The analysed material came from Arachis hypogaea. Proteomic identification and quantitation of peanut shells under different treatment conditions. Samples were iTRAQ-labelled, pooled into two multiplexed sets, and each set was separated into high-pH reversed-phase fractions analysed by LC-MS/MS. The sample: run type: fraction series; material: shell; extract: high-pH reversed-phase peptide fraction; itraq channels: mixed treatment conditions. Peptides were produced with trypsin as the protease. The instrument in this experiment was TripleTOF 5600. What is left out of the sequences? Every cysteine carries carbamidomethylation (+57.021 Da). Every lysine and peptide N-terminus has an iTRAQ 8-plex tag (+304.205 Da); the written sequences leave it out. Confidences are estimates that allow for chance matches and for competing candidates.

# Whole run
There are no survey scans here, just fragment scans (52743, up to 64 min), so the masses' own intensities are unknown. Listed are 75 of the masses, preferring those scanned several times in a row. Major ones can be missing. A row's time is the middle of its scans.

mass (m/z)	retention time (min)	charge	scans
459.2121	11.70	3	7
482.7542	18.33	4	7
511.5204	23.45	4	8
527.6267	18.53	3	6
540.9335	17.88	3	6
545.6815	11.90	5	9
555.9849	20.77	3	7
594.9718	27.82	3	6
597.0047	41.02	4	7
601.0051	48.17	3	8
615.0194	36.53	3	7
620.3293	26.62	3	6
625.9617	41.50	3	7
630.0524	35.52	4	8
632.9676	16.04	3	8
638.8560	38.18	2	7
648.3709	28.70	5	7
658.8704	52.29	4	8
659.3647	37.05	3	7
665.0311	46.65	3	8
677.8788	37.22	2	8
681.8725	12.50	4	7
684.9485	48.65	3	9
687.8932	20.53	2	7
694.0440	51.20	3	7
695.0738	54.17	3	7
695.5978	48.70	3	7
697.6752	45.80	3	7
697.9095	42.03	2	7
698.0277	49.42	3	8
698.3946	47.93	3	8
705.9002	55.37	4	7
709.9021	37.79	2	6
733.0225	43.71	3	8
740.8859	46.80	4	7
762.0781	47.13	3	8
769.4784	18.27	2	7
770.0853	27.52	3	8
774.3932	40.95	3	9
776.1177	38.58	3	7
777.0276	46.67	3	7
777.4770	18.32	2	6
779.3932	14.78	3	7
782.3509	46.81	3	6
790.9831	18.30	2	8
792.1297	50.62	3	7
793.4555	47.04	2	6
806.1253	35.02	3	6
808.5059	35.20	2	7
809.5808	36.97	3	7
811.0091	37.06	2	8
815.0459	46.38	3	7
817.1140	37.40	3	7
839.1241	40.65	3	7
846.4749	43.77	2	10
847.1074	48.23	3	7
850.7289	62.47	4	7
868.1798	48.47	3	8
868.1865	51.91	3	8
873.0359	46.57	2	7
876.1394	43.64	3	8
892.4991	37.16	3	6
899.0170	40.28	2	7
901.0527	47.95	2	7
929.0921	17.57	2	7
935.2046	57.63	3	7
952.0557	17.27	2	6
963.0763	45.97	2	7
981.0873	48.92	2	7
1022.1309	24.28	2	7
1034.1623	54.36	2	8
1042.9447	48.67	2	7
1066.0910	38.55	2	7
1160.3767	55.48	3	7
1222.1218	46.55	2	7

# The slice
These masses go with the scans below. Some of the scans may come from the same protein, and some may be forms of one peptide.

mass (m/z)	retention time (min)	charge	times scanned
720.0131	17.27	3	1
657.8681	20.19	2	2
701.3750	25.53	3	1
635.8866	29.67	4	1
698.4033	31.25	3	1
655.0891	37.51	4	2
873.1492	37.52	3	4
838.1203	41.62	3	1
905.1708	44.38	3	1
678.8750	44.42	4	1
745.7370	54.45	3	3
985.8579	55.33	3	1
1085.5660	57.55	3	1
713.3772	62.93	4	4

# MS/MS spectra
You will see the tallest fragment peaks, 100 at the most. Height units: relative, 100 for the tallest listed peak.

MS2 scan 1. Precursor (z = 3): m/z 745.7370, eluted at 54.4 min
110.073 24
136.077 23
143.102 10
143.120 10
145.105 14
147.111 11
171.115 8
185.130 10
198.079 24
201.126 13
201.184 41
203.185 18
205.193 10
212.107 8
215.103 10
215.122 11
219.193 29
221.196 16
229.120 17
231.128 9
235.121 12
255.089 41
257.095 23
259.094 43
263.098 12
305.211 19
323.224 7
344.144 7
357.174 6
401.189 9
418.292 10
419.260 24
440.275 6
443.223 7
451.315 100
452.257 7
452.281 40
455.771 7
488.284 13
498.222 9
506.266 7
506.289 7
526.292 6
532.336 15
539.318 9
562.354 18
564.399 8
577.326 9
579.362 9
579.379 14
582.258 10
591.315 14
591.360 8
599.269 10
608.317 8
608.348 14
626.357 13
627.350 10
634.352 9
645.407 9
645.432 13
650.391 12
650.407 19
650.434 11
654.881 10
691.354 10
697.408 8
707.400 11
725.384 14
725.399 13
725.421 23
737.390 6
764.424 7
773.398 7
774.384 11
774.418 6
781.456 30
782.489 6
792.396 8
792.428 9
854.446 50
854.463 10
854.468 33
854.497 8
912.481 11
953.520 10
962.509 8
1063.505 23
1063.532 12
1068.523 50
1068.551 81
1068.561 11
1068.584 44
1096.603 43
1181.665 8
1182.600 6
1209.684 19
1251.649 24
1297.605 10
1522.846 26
Leading candidate: FSSVEVDLAAMMAQK
P(correct): 99%
Identified fragments:
m/z 451.315: y1+
m/z 1068.551: b7+
m/z 452.281: b1+
m/z 781.456: y4+
m/z 725.421: b4+
m/z 305.211: cleaved tag
m/z 650.407: y3+
m/z 562.354: y2-NH3+
m/z 579.379: y2+
m/z 626.357: b3+
m/z 707.400: b4-H2O+
m/z 912.481: y5+
m/z 953.520: b6+
m/z 854.463: b5+
m/z 539.318: b2+
m/z 764.424: y4-NH3+
m/z 344.144: internal-EVD

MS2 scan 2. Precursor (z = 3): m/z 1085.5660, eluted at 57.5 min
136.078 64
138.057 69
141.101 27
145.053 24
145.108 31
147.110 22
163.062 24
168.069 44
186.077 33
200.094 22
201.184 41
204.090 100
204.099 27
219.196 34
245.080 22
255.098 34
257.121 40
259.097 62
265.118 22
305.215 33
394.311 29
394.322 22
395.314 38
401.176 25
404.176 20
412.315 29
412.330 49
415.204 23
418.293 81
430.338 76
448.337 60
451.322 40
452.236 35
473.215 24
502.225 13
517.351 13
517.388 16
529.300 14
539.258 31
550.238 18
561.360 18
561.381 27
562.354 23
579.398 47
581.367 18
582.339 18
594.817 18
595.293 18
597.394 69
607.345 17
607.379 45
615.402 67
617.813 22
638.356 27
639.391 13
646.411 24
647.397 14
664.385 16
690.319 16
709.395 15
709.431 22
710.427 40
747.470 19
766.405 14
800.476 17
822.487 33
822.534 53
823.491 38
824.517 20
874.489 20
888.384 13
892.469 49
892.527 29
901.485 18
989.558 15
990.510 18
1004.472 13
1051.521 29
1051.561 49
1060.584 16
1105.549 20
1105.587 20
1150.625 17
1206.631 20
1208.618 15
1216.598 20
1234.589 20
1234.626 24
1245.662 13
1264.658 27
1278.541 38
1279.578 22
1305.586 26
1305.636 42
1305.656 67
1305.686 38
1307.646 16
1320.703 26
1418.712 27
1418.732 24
Leading candidate: IVETAGDDEALLFEALNVNDEIQK
P(correct): 90%
Identified fragments:
m/z 418.293: b1+
m/z 1305.656: b10+
m/z 451.322: y1+
m/z 305.215: cleaved tag
m/z 646.411: b3+
m/z 1234.626: b9+
m/z 1418.732: b11+
m/z 562.354: y2-NH3+
m/z 1105.549: b8+
m/z 1216.598: b9-H2O+
m/z 747.470: b4+
m/z 800.476: b5-H2O+
m/z 1245.662: y8-H2O+

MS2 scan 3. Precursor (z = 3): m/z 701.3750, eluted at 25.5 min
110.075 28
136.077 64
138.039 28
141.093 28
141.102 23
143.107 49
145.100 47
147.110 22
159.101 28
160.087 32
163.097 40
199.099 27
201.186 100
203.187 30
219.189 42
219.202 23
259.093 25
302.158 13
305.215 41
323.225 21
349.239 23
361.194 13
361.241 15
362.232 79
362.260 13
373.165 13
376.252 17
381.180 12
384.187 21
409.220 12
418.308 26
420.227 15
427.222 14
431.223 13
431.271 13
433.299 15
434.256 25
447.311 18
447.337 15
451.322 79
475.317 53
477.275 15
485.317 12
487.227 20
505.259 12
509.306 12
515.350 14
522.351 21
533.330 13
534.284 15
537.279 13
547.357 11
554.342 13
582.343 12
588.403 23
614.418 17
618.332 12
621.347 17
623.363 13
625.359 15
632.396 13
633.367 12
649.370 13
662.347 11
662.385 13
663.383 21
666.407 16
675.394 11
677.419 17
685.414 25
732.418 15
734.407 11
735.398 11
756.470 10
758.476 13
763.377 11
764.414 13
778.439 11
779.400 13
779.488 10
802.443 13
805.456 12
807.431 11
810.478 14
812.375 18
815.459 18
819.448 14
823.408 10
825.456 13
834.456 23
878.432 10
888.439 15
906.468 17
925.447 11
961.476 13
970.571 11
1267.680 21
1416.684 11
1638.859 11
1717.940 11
Leading candidate: no confident match

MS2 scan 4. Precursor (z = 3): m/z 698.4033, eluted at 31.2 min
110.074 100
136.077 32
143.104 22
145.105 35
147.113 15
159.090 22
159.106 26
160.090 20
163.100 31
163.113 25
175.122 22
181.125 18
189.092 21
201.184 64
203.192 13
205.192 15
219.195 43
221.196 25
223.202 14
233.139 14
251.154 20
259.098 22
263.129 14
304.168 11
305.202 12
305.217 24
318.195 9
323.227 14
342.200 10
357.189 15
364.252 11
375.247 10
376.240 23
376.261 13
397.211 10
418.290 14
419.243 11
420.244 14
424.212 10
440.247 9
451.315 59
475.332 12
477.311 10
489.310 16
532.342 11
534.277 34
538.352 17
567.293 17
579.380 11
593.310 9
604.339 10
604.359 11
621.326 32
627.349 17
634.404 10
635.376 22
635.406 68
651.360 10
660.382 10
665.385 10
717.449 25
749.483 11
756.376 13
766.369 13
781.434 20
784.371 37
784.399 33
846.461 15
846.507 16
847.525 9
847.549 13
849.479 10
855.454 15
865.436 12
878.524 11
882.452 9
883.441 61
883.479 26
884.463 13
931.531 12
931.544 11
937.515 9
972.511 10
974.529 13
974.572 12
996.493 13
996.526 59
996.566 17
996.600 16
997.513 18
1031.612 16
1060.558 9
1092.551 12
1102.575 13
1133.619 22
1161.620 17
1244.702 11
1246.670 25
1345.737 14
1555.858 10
Leading candidate: NDSYVLHLVLPSK
P(correct): 98%
Identified fragments:
m/z 110.074: immonium H
m/z 635.406: y3+
m/z 883.441: b5+
m/z 996.526: b6+
m/z 451.315: y1+
m/z 784.371: b4+
m/z 534.277: b2+
m/z 136.077: immonium Y
m/z 1246.670: b8+
m/z 567.293: b7++
m/z 538.352: y2+
m/z 1345.737: b9+
m/z 756.376: a4+
m/z 766.369: b4-H2O+
m/z 847.549: y5+
m/z 865.436: b5-H2O+
m/z 1555.858: b11+
m/z 593.310: a3+

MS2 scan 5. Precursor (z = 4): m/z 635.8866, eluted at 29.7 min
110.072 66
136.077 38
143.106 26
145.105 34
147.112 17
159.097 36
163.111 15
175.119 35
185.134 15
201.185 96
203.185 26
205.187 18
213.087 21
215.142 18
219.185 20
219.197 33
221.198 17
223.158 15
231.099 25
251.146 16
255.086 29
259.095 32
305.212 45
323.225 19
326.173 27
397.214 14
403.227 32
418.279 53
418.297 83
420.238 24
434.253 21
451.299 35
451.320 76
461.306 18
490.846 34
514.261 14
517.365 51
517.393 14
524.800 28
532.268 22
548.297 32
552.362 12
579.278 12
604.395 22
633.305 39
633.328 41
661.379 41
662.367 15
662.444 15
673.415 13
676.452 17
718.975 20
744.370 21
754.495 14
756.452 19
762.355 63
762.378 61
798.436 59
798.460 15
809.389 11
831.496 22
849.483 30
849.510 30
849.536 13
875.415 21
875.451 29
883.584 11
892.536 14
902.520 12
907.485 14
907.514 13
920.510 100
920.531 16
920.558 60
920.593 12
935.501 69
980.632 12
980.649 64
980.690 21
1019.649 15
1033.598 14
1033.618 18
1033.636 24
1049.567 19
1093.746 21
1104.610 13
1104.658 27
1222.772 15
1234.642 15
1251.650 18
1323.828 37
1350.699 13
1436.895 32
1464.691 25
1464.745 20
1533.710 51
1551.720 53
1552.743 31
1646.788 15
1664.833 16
Leading candidate: IVSSTGALALTEIPKK
P(correct): 99%
Identified fragments:
m/z 418.297: b1+
m/z 451.320: y1+
m/z 517.365: b2+
m/z 305.212: cleaved tag
m/z 1323.828: y6+
m/z 490.846: y3++
m/z 849.510: b6+
m/z 1104.658: b9+
m/z 831.496: b6-H2O+
m/z 604.395: b3+
m/z 1093.746: y4+
m/z 980.690: y3+
m/z 718.975: y7++
m/z 1033.618: b8+
m/z 920.531: b7+
m/z 754.495: y8++
m/z 892.536: a7+
m/z 673.415: b4-H2O+
m/z 902.520: b7-H2O+
Further peaks fit a co-eluting peptide: ENLHHIWDDSIIETEVER [z=4] - y1+ 175.119, y3+ 403.227, b2+ 548.297, b3+ 661.379, y7+ 875.451, b5+ 935.501, b11+ 1664.833

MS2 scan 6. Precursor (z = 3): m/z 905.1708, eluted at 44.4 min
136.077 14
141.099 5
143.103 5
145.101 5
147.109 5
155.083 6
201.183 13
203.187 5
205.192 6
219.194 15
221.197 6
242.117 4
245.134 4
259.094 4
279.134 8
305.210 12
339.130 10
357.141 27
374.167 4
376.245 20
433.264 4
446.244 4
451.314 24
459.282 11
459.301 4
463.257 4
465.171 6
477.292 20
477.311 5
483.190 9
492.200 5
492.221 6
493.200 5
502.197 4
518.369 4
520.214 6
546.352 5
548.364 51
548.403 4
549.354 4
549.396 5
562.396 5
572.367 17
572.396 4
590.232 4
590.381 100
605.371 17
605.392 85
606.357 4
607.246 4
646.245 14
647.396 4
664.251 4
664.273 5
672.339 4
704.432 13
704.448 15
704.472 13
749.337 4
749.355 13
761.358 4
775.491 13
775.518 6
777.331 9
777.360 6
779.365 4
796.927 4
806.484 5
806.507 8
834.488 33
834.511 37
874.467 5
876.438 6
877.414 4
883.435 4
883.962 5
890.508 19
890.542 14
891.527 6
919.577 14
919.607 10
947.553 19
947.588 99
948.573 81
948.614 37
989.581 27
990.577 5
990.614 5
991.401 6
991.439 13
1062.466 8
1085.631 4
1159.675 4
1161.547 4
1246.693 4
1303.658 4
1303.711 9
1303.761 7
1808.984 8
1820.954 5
Leading candidate: ATLPFIPGSDYSGIVDAVGPK picked at isotope +1
P(correct): 99%
Identified fragments:
m/z 590.381: b3+
m/z 947.588: b6+
m/z 605.392: y3+
m/z 548.364: y2+
m/z 834.511: b5+
m/z 989.581: y7+
m/z 451.314: y1+
m/z 477.292: b2+
m/z 376.245: b1+
m/z 890.508: y6+
m/z 572.367: b3-H2O+
m/z 704.448: y4+
m/z 919.577: a6+
m/z 136.077: immonium Y
m/z 775.491: y5+
m/z 305.210: cleaved tag
m/z 459.282: b2-H2O+
m/z 1303.711: b10+
m/z 874.467: y15-H2O++
m/z 990.577: y7+ isotope
m/z 1085.631: y8-NH3+
m/z 1159.675: y9+

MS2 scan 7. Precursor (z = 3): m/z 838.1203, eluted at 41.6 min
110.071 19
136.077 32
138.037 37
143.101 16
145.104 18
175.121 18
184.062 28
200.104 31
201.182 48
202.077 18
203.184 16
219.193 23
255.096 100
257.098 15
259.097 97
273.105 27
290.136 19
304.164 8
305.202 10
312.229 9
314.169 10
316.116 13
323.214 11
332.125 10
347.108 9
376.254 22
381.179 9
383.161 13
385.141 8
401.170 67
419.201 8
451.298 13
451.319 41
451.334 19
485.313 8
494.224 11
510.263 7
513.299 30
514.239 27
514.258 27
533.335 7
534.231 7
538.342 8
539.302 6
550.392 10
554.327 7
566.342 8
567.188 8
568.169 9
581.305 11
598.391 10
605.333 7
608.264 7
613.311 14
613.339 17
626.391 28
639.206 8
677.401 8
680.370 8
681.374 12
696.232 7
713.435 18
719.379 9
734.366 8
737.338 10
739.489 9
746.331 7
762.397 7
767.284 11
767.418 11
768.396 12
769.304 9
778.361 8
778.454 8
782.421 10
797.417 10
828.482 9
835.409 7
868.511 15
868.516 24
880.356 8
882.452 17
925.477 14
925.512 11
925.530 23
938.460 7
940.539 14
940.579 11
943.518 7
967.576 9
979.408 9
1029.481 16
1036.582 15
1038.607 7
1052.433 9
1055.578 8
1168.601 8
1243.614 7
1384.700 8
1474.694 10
Leading candidate: AHILEVASGSDVFDSVATYAR
P(correct): 99%
Identified fragments:
m/z 136.077: immonium Y
m/z 513.299: b2+
m/z 626.391: b3+
m/z 868.516: b5+
m/z 376.254: b1+
m/z 110.071: immonium H
m/z 175.121: y1+
m/z 1029.481: y9+
m/z 581.305: y5+
m/z 767.418: y7+
m/z 1474.694: y14+
m/z 598.391: a3+
m/z 739.489: b4+
m/z 967.576: b6+
m/z 680.370: y6+
m/z 485.313: a2+
m/z 554.327: b8-H2O++
m/z 1038.607: b7+
m/z 1243.614: y11+
m/z 510.263: y4+

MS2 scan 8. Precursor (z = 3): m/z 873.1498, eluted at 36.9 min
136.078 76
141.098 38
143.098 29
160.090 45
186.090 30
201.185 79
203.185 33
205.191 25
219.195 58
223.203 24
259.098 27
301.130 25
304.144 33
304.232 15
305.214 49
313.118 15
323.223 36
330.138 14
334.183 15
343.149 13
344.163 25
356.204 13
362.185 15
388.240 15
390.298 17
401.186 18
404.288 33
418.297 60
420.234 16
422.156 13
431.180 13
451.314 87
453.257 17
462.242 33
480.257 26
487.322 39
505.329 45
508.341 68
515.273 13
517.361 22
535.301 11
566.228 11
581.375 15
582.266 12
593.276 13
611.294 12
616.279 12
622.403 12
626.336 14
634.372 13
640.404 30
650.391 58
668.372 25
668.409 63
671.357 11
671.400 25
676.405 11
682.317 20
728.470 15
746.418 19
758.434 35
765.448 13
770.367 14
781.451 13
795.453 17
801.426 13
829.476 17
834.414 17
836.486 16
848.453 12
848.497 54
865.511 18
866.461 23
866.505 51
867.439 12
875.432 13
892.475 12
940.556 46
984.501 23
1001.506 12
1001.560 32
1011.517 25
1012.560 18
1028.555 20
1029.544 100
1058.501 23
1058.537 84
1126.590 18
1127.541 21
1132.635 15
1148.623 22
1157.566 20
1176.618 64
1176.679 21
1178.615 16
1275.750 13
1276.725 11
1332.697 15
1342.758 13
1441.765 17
Leading candidate: LSYPTYFVGQVGQDSYGK
P(correct): 99%
Identified fragments:
m/z 1029.544: b6+
m/z 451.314: y1+
m/z 1058.537: y7+
m/z 136.078: immonium Y
m/z 508.341: y2+
m/z 1176.618: b7+
m/z 418.297: b1+
m/z 650.391: b3-H2O+
m/z 848.497: b5-H2O+
m/z 866.505: b5+
m/z 305.214: cleaved tag
m/z 505.329: b2+
m/z 487.322: b2-H2O+
m/z 758.434: y4+
m/z 1001.560: a6+
m/z 640.404: a3+
m/z 671.400: y3+
m/z 984.501: y6-NH3+
m/z 1148.623: a7+
m/z 390.298: a1+
m/z 1441.765: y11+
m/z 1332.697: b9+
m/z 765.448: b4+
m/z 867.439: prec-NH3+++
m/z 1001.506: y6+

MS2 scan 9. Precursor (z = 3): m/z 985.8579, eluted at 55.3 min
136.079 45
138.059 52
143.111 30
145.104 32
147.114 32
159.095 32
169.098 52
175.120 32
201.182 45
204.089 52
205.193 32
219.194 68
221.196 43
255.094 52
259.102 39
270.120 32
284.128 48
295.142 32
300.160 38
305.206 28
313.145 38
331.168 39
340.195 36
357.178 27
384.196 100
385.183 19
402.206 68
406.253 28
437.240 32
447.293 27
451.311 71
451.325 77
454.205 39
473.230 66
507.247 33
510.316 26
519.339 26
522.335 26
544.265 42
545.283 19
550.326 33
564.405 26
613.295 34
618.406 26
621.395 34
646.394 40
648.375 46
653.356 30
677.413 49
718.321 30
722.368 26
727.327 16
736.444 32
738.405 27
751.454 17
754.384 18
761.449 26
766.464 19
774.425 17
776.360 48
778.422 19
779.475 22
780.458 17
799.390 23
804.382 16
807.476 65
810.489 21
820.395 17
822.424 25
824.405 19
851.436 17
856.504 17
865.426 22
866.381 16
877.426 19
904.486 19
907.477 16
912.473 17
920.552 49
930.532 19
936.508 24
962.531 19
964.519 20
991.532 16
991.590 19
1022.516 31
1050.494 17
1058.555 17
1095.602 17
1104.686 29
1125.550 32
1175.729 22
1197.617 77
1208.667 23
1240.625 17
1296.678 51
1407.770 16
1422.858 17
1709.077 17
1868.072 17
Leading candidate: not identified

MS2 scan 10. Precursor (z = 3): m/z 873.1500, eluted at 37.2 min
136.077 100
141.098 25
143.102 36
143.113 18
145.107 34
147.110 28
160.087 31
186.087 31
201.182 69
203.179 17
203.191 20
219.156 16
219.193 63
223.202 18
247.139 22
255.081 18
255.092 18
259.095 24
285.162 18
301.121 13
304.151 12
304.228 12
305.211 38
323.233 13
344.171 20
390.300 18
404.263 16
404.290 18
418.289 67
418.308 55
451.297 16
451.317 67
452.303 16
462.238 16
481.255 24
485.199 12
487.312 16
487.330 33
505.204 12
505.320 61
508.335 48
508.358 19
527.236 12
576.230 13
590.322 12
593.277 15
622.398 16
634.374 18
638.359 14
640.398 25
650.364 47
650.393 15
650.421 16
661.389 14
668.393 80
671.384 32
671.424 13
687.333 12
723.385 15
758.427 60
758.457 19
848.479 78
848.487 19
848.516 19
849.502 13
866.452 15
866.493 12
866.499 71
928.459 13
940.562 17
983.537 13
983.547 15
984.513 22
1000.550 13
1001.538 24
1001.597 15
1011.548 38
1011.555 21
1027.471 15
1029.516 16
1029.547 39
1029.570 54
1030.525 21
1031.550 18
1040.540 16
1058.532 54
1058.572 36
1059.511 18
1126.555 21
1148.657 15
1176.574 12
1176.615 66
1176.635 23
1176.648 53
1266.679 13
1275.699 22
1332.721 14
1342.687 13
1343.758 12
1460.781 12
The same precursor as scan 8 and at about the same time. Shared peaks include scan 8's b5+, b6+, b7+, b9+, y1+, y2+, y4+ and y7+.
Leading candidate: LSYPTYFVGQVGQDSYGK
P(correct): 99%
Identified fragments:
m/z 136.077: immonium Y
m/z 668.393: b3+
m/z 848.479: b5-H2O+
m/z 451.317: y1+
m/z 418.289: b1+
m/z 1176.615: b7+
m/z 505.320: b2+
m/z 758.427: y4+
m/z 1058.532: y7+
m/z 508.335: y2+
m/z 1029.547: b6+
m/z 305.211: cleaved tag
m/z 1011.548: b6-H2O+
m/z 640.398: a3+
m/z 1001.538: y6+
m/z 1275.699: b8+
m/z 984.513: y6-NH3+
m/z 390.300: a1+
m/z 487.312: b2-H2O+
m/z 1040.540: y7-H2O+
m/z 650.393: b3-H2O+
m/z 1332.721: b9+
m/z 1342.687: y10+
m/z 866.493: b5+
m/z 1460.781: b10+

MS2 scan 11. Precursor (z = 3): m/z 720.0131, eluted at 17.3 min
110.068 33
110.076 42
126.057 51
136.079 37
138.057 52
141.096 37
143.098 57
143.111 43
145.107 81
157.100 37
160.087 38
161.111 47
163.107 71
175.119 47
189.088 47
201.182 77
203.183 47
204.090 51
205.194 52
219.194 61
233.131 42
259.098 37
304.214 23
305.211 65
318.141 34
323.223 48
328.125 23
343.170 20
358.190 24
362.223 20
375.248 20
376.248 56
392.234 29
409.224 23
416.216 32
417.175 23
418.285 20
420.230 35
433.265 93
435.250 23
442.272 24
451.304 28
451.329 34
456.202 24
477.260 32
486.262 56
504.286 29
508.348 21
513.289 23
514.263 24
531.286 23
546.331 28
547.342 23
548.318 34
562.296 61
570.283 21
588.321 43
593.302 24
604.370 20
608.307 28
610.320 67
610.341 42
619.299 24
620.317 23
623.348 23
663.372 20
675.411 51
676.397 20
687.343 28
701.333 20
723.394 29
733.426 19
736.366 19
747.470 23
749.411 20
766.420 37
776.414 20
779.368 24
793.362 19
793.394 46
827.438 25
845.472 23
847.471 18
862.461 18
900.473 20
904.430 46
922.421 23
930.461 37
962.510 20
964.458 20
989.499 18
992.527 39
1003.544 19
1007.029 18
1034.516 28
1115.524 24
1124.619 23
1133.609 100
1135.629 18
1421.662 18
Leading candidate: QLETSEEDEGTMESLR
P(correct): 90%
Identified fragments:
m/z 433.265: b1+
m/z 486.262: y4-H2O+
m/z 675.411: b3+
m/z 175.119: y1+
m/z 904.430: y8-H2O+
m/z 793.394: y7+
m/z 992.527: b6+
m/z 504.286: y4+
m/z 845.472: b5-H2O+
m/z 922.421: y8+
m/z 736.366: y6+

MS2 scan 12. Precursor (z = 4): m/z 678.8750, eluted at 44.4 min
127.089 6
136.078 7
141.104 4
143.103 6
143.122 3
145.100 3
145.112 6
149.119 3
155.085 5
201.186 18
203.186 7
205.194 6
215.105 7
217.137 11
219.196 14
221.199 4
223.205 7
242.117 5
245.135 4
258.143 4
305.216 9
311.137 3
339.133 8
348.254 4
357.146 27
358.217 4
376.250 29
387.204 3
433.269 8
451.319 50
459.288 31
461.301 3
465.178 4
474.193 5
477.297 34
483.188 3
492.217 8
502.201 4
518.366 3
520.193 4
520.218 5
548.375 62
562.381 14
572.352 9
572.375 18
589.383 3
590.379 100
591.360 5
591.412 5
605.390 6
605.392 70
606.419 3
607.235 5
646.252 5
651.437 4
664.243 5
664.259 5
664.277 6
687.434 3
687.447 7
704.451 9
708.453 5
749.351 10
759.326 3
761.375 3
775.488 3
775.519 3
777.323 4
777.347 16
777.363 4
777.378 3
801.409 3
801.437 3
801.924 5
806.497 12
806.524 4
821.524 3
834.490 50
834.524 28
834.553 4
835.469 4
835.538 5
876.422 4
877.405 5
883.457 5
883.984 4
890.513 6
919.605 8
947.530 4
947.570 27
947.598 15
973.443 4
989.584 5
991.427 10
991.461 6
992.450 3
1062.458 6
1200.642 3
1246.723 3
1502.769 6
Leading candidate: ATLPFIPGSDYSGIVDAVGPK
P(correct): 99%
Identified fragments:
m/z 590.379: b3+
m/z 605.392: y3+
m/z 548.375: y2+
m/z 451.319: y1+
m/z 834.490: b5+
m/z 477.297: b2+
m/z 459.288: b2-H2O+
m/z 376.250: b1+
m/z 572.375: b3-H2O+
m/z 947.598: b6+
m/z 562.381: a3+
m/z 704.451: y4+
m/z 136.078: immonium Y
m/z 890.513: y6+
m/z 989.584: y7+
m/z 883.457: y15++
m/z 607.235: internal-PGSDYS
m/z 258.143: internal-SGI
m/z 348.254: a1+
m/z 775.488: y5+
m/z 1246.723: y10+
m/z 687.434: b4+

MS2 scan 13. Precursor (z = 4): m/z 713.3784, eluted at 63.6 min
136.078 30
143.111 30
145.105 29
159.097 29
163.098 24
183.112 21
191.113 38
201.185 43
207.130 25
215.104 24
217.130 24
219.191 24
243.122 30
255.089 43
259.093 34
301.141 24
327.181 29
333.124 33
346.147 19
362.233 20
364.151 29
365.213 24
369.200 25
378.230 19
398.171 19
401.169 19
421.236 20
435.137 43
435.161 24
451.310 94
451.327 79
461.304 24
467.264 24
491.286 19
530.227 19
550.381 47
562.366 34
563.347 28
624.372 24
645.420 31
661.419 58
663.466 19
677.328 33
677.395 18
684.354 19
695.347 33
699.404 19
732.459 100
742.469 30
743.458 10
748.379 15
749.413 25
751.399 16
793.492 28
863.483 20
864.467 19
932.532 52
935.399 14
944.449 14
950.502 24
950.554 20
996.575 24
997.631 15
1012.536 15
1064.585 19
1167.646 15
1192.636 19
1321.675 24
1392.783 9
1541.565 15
Leading candidate: GVTVAMSLEEAYEAVDSMLVK
P(correct): 99%
Identified fragments:
m/z 732.459: b5+
m/z 451.310: y1+
m/z 661.419: b4+
m/z 932.532: b7-H2O+
m/z 550.381: y2+
m/z 136.078: immonium Y
m/z 364.151: internal-EAY
m/z 1321.675: b10+
m/z 461.304: b2+
m/z 996.575: y6+
m/z 863.483: b6+
m/z 362.233: b1+
m/z 1192.636: b9+
m/z 663.466: y3+

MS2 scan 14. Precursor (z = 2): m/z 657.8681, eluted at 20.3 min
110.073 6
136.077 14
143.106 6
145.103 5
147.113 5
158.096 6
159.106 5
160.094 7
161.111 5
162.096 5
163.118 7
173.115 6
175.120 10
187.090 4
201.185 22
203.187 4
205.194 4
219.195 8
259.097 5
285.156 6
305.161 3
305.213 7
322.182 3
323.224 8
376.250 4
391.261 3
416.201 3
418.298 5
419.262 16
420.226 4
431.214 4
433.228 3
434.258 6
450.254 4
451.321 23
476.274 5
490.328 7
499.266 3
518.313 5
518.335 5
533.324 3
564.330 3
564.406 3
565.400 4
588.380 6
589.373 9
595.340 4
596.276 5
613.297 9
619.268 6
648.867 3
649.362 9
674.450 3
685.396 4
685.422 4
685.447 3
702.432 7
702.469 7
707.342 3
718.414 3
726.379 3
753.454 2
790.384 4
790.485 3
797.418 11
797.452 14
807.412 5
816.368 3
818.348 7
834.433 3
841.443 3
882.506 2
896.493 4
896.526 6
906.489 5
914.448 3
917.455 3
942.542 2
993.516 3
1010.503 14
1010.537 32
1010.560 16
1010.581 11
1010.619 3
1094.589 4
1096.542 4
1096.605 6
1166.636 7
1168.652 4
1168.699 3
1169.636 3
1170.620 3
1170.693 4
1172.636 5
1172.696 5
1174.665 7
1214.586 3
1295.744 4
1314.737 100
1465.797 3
Leading candidate: NVALYQFR
P(correct): 99%
Identified fragments:
m/z 1314.737: prec+
m/z 419.262: b1+
m/z 136.077: immonium Y
m/z 797.418: y6+
m/z 175.120: y1+
m/z 649.362: prec-NH3++
m/z 589.373: b3+
m/z 613.297: y4+
m/z 490.328: a2+
m/z 702.432: b4+
m/z 518.313: b2+
m/z 596.276: y4-NH3+
m/z 896.493: y7+
m/z 450.254: y3+
m/z 685.422: b4-NH3+
m/z 726.379: y5+
m/z 322.182: y2+
m/z 305.161: y2-NH3+
m/z 391.261: a1+
m/z 648.867: prec-H2O++

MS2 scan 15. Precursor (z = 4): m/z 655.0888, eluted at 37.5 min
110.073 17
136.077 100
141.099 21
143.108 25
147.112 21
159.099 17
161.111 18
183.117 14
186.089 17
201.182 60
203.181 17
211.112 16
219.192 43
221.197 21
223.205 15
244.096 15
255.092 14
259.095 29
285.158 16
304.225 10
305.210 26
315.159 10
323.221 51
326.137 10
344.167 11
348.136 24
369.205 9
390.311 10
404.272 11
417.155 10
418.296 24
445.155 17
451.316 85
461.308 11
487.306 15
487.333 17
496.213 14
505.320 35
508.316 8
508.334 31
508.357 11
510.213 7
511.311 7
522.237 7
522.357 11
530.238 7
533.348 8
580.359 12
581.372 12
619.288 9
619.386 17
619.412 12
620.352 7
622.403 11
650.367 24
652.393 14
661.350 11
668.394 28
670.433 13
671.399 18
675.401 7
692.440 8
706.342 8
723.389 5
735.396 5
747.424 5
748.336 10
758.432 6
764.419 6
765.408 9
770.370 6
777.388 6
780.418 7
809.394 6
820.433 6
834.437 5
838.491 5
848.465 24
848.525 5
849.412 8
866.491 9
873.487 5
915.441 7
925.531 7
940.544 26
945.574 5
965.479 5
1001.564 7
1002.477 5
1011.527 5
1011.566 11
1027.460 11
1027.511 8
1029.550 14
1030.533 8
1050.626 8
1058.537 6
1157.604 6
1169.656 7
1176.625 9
Same neutral mass as scan 8, at another charge. Shared peaks include scan 8's b5+, b6+, b7+, y1+, y2+, y3+, y4+ and y7+.
Leading candidate: LSYPTYFVGQVGQDSYGK
P(correct): 99%
Identified fragments:
m/z 136.077: immonium Y
m/z 451.316: y1+
m/z 505.320: b2+
m/z 508.334: y2+
m/z 668.394: b3+
m/z 305.210: cleaved tag
m/z 418.296: b1+
m/z 671.399: y3+
m/z 1029.550: b6+
m/z 1176.625: b7+
m/z 866.491: b5+
m/z 758.432: y4+
m/z 1058.537: y7+
m/z 1157.604: y8+
m/z 747.424: b4-H2O+
m/z 838.491: a5+

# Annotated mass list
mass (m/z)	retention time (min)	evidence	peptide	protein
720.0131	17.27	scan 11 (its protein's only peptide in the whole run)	QLETSEEDEGTMESLR	Uncharacterized protein (A0A444WPW3) (rests on one peptide)
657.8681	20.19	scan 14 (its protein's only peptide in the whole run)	NVALYQFR	Proteasome subunit beta (N1NJN8) (rests on one peptide)
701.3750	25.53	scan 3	unassigned	-
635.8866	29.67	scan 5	IVSSTGALALTEIPKK	Dihydrolipoyl dehydrogenase (A0A445AW73)
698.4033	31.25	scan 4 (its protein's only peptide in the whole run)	NDSYVLHLVLPSK	AAA+ ATPase domain-containing protein (A0A445DL53) (rests on one peptide)
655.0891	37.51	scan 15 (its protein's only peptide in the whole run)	LSYPTYFVGQVGQDSYGK	Ribokinase (A0A444Y2Z5) (rests on one peptide)
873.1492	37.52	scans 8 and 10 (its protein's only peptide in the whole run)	LSYPTYFVGQVGQDSYGK	Ribokinase (A0A444Y2Z5) (rests on one peptide)
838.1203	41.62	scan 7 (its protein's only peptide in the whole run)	AHILEVASGSDVFDSVATYAR	PPC domain-containing protein (A0A445ARK9) (rests on one peptide)
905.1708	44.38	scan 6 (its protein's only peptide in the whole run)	ATLPFIPGSDYSGIVDAVGPK picked at isotope +1	Enoyl reductase (ER) domain-containing protein (A0A445B632) (rests on one peptide)
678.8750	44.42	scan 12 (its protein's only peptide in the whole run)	ATLPFIPGSDYSGIVDAVGPK	Enoyl reductase (ER) domain-containing protein (A0A445B632) (rests on one peptide)
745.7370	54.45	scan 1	FSSVEVDLAAMMAQK	Dihydrolipoyl dehydrogenase (A0A445AW73)
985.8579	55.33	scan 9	unassigned	-
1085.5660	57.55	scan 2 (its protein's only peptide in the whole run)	IVETAGDDEALLFEALNVNDEIQK	VHS domain-containing protein (A0A445D6X5) (rests on one peptide)
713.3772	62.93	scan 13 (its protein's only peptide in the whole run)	GVTVAMSLEEAYEAVDSMLVK	Phosphoribosylamine--glycine ligase (A0A445E7J0) (rests on one peptide)

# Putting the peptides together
- Scans 1 and 5: 2 peptides of Dihydrolipoyl dehydrogenase (Ahy_B01g055422, A0A445AW73). These scans cover residues 116-130 and 203-218 of its 509 residues.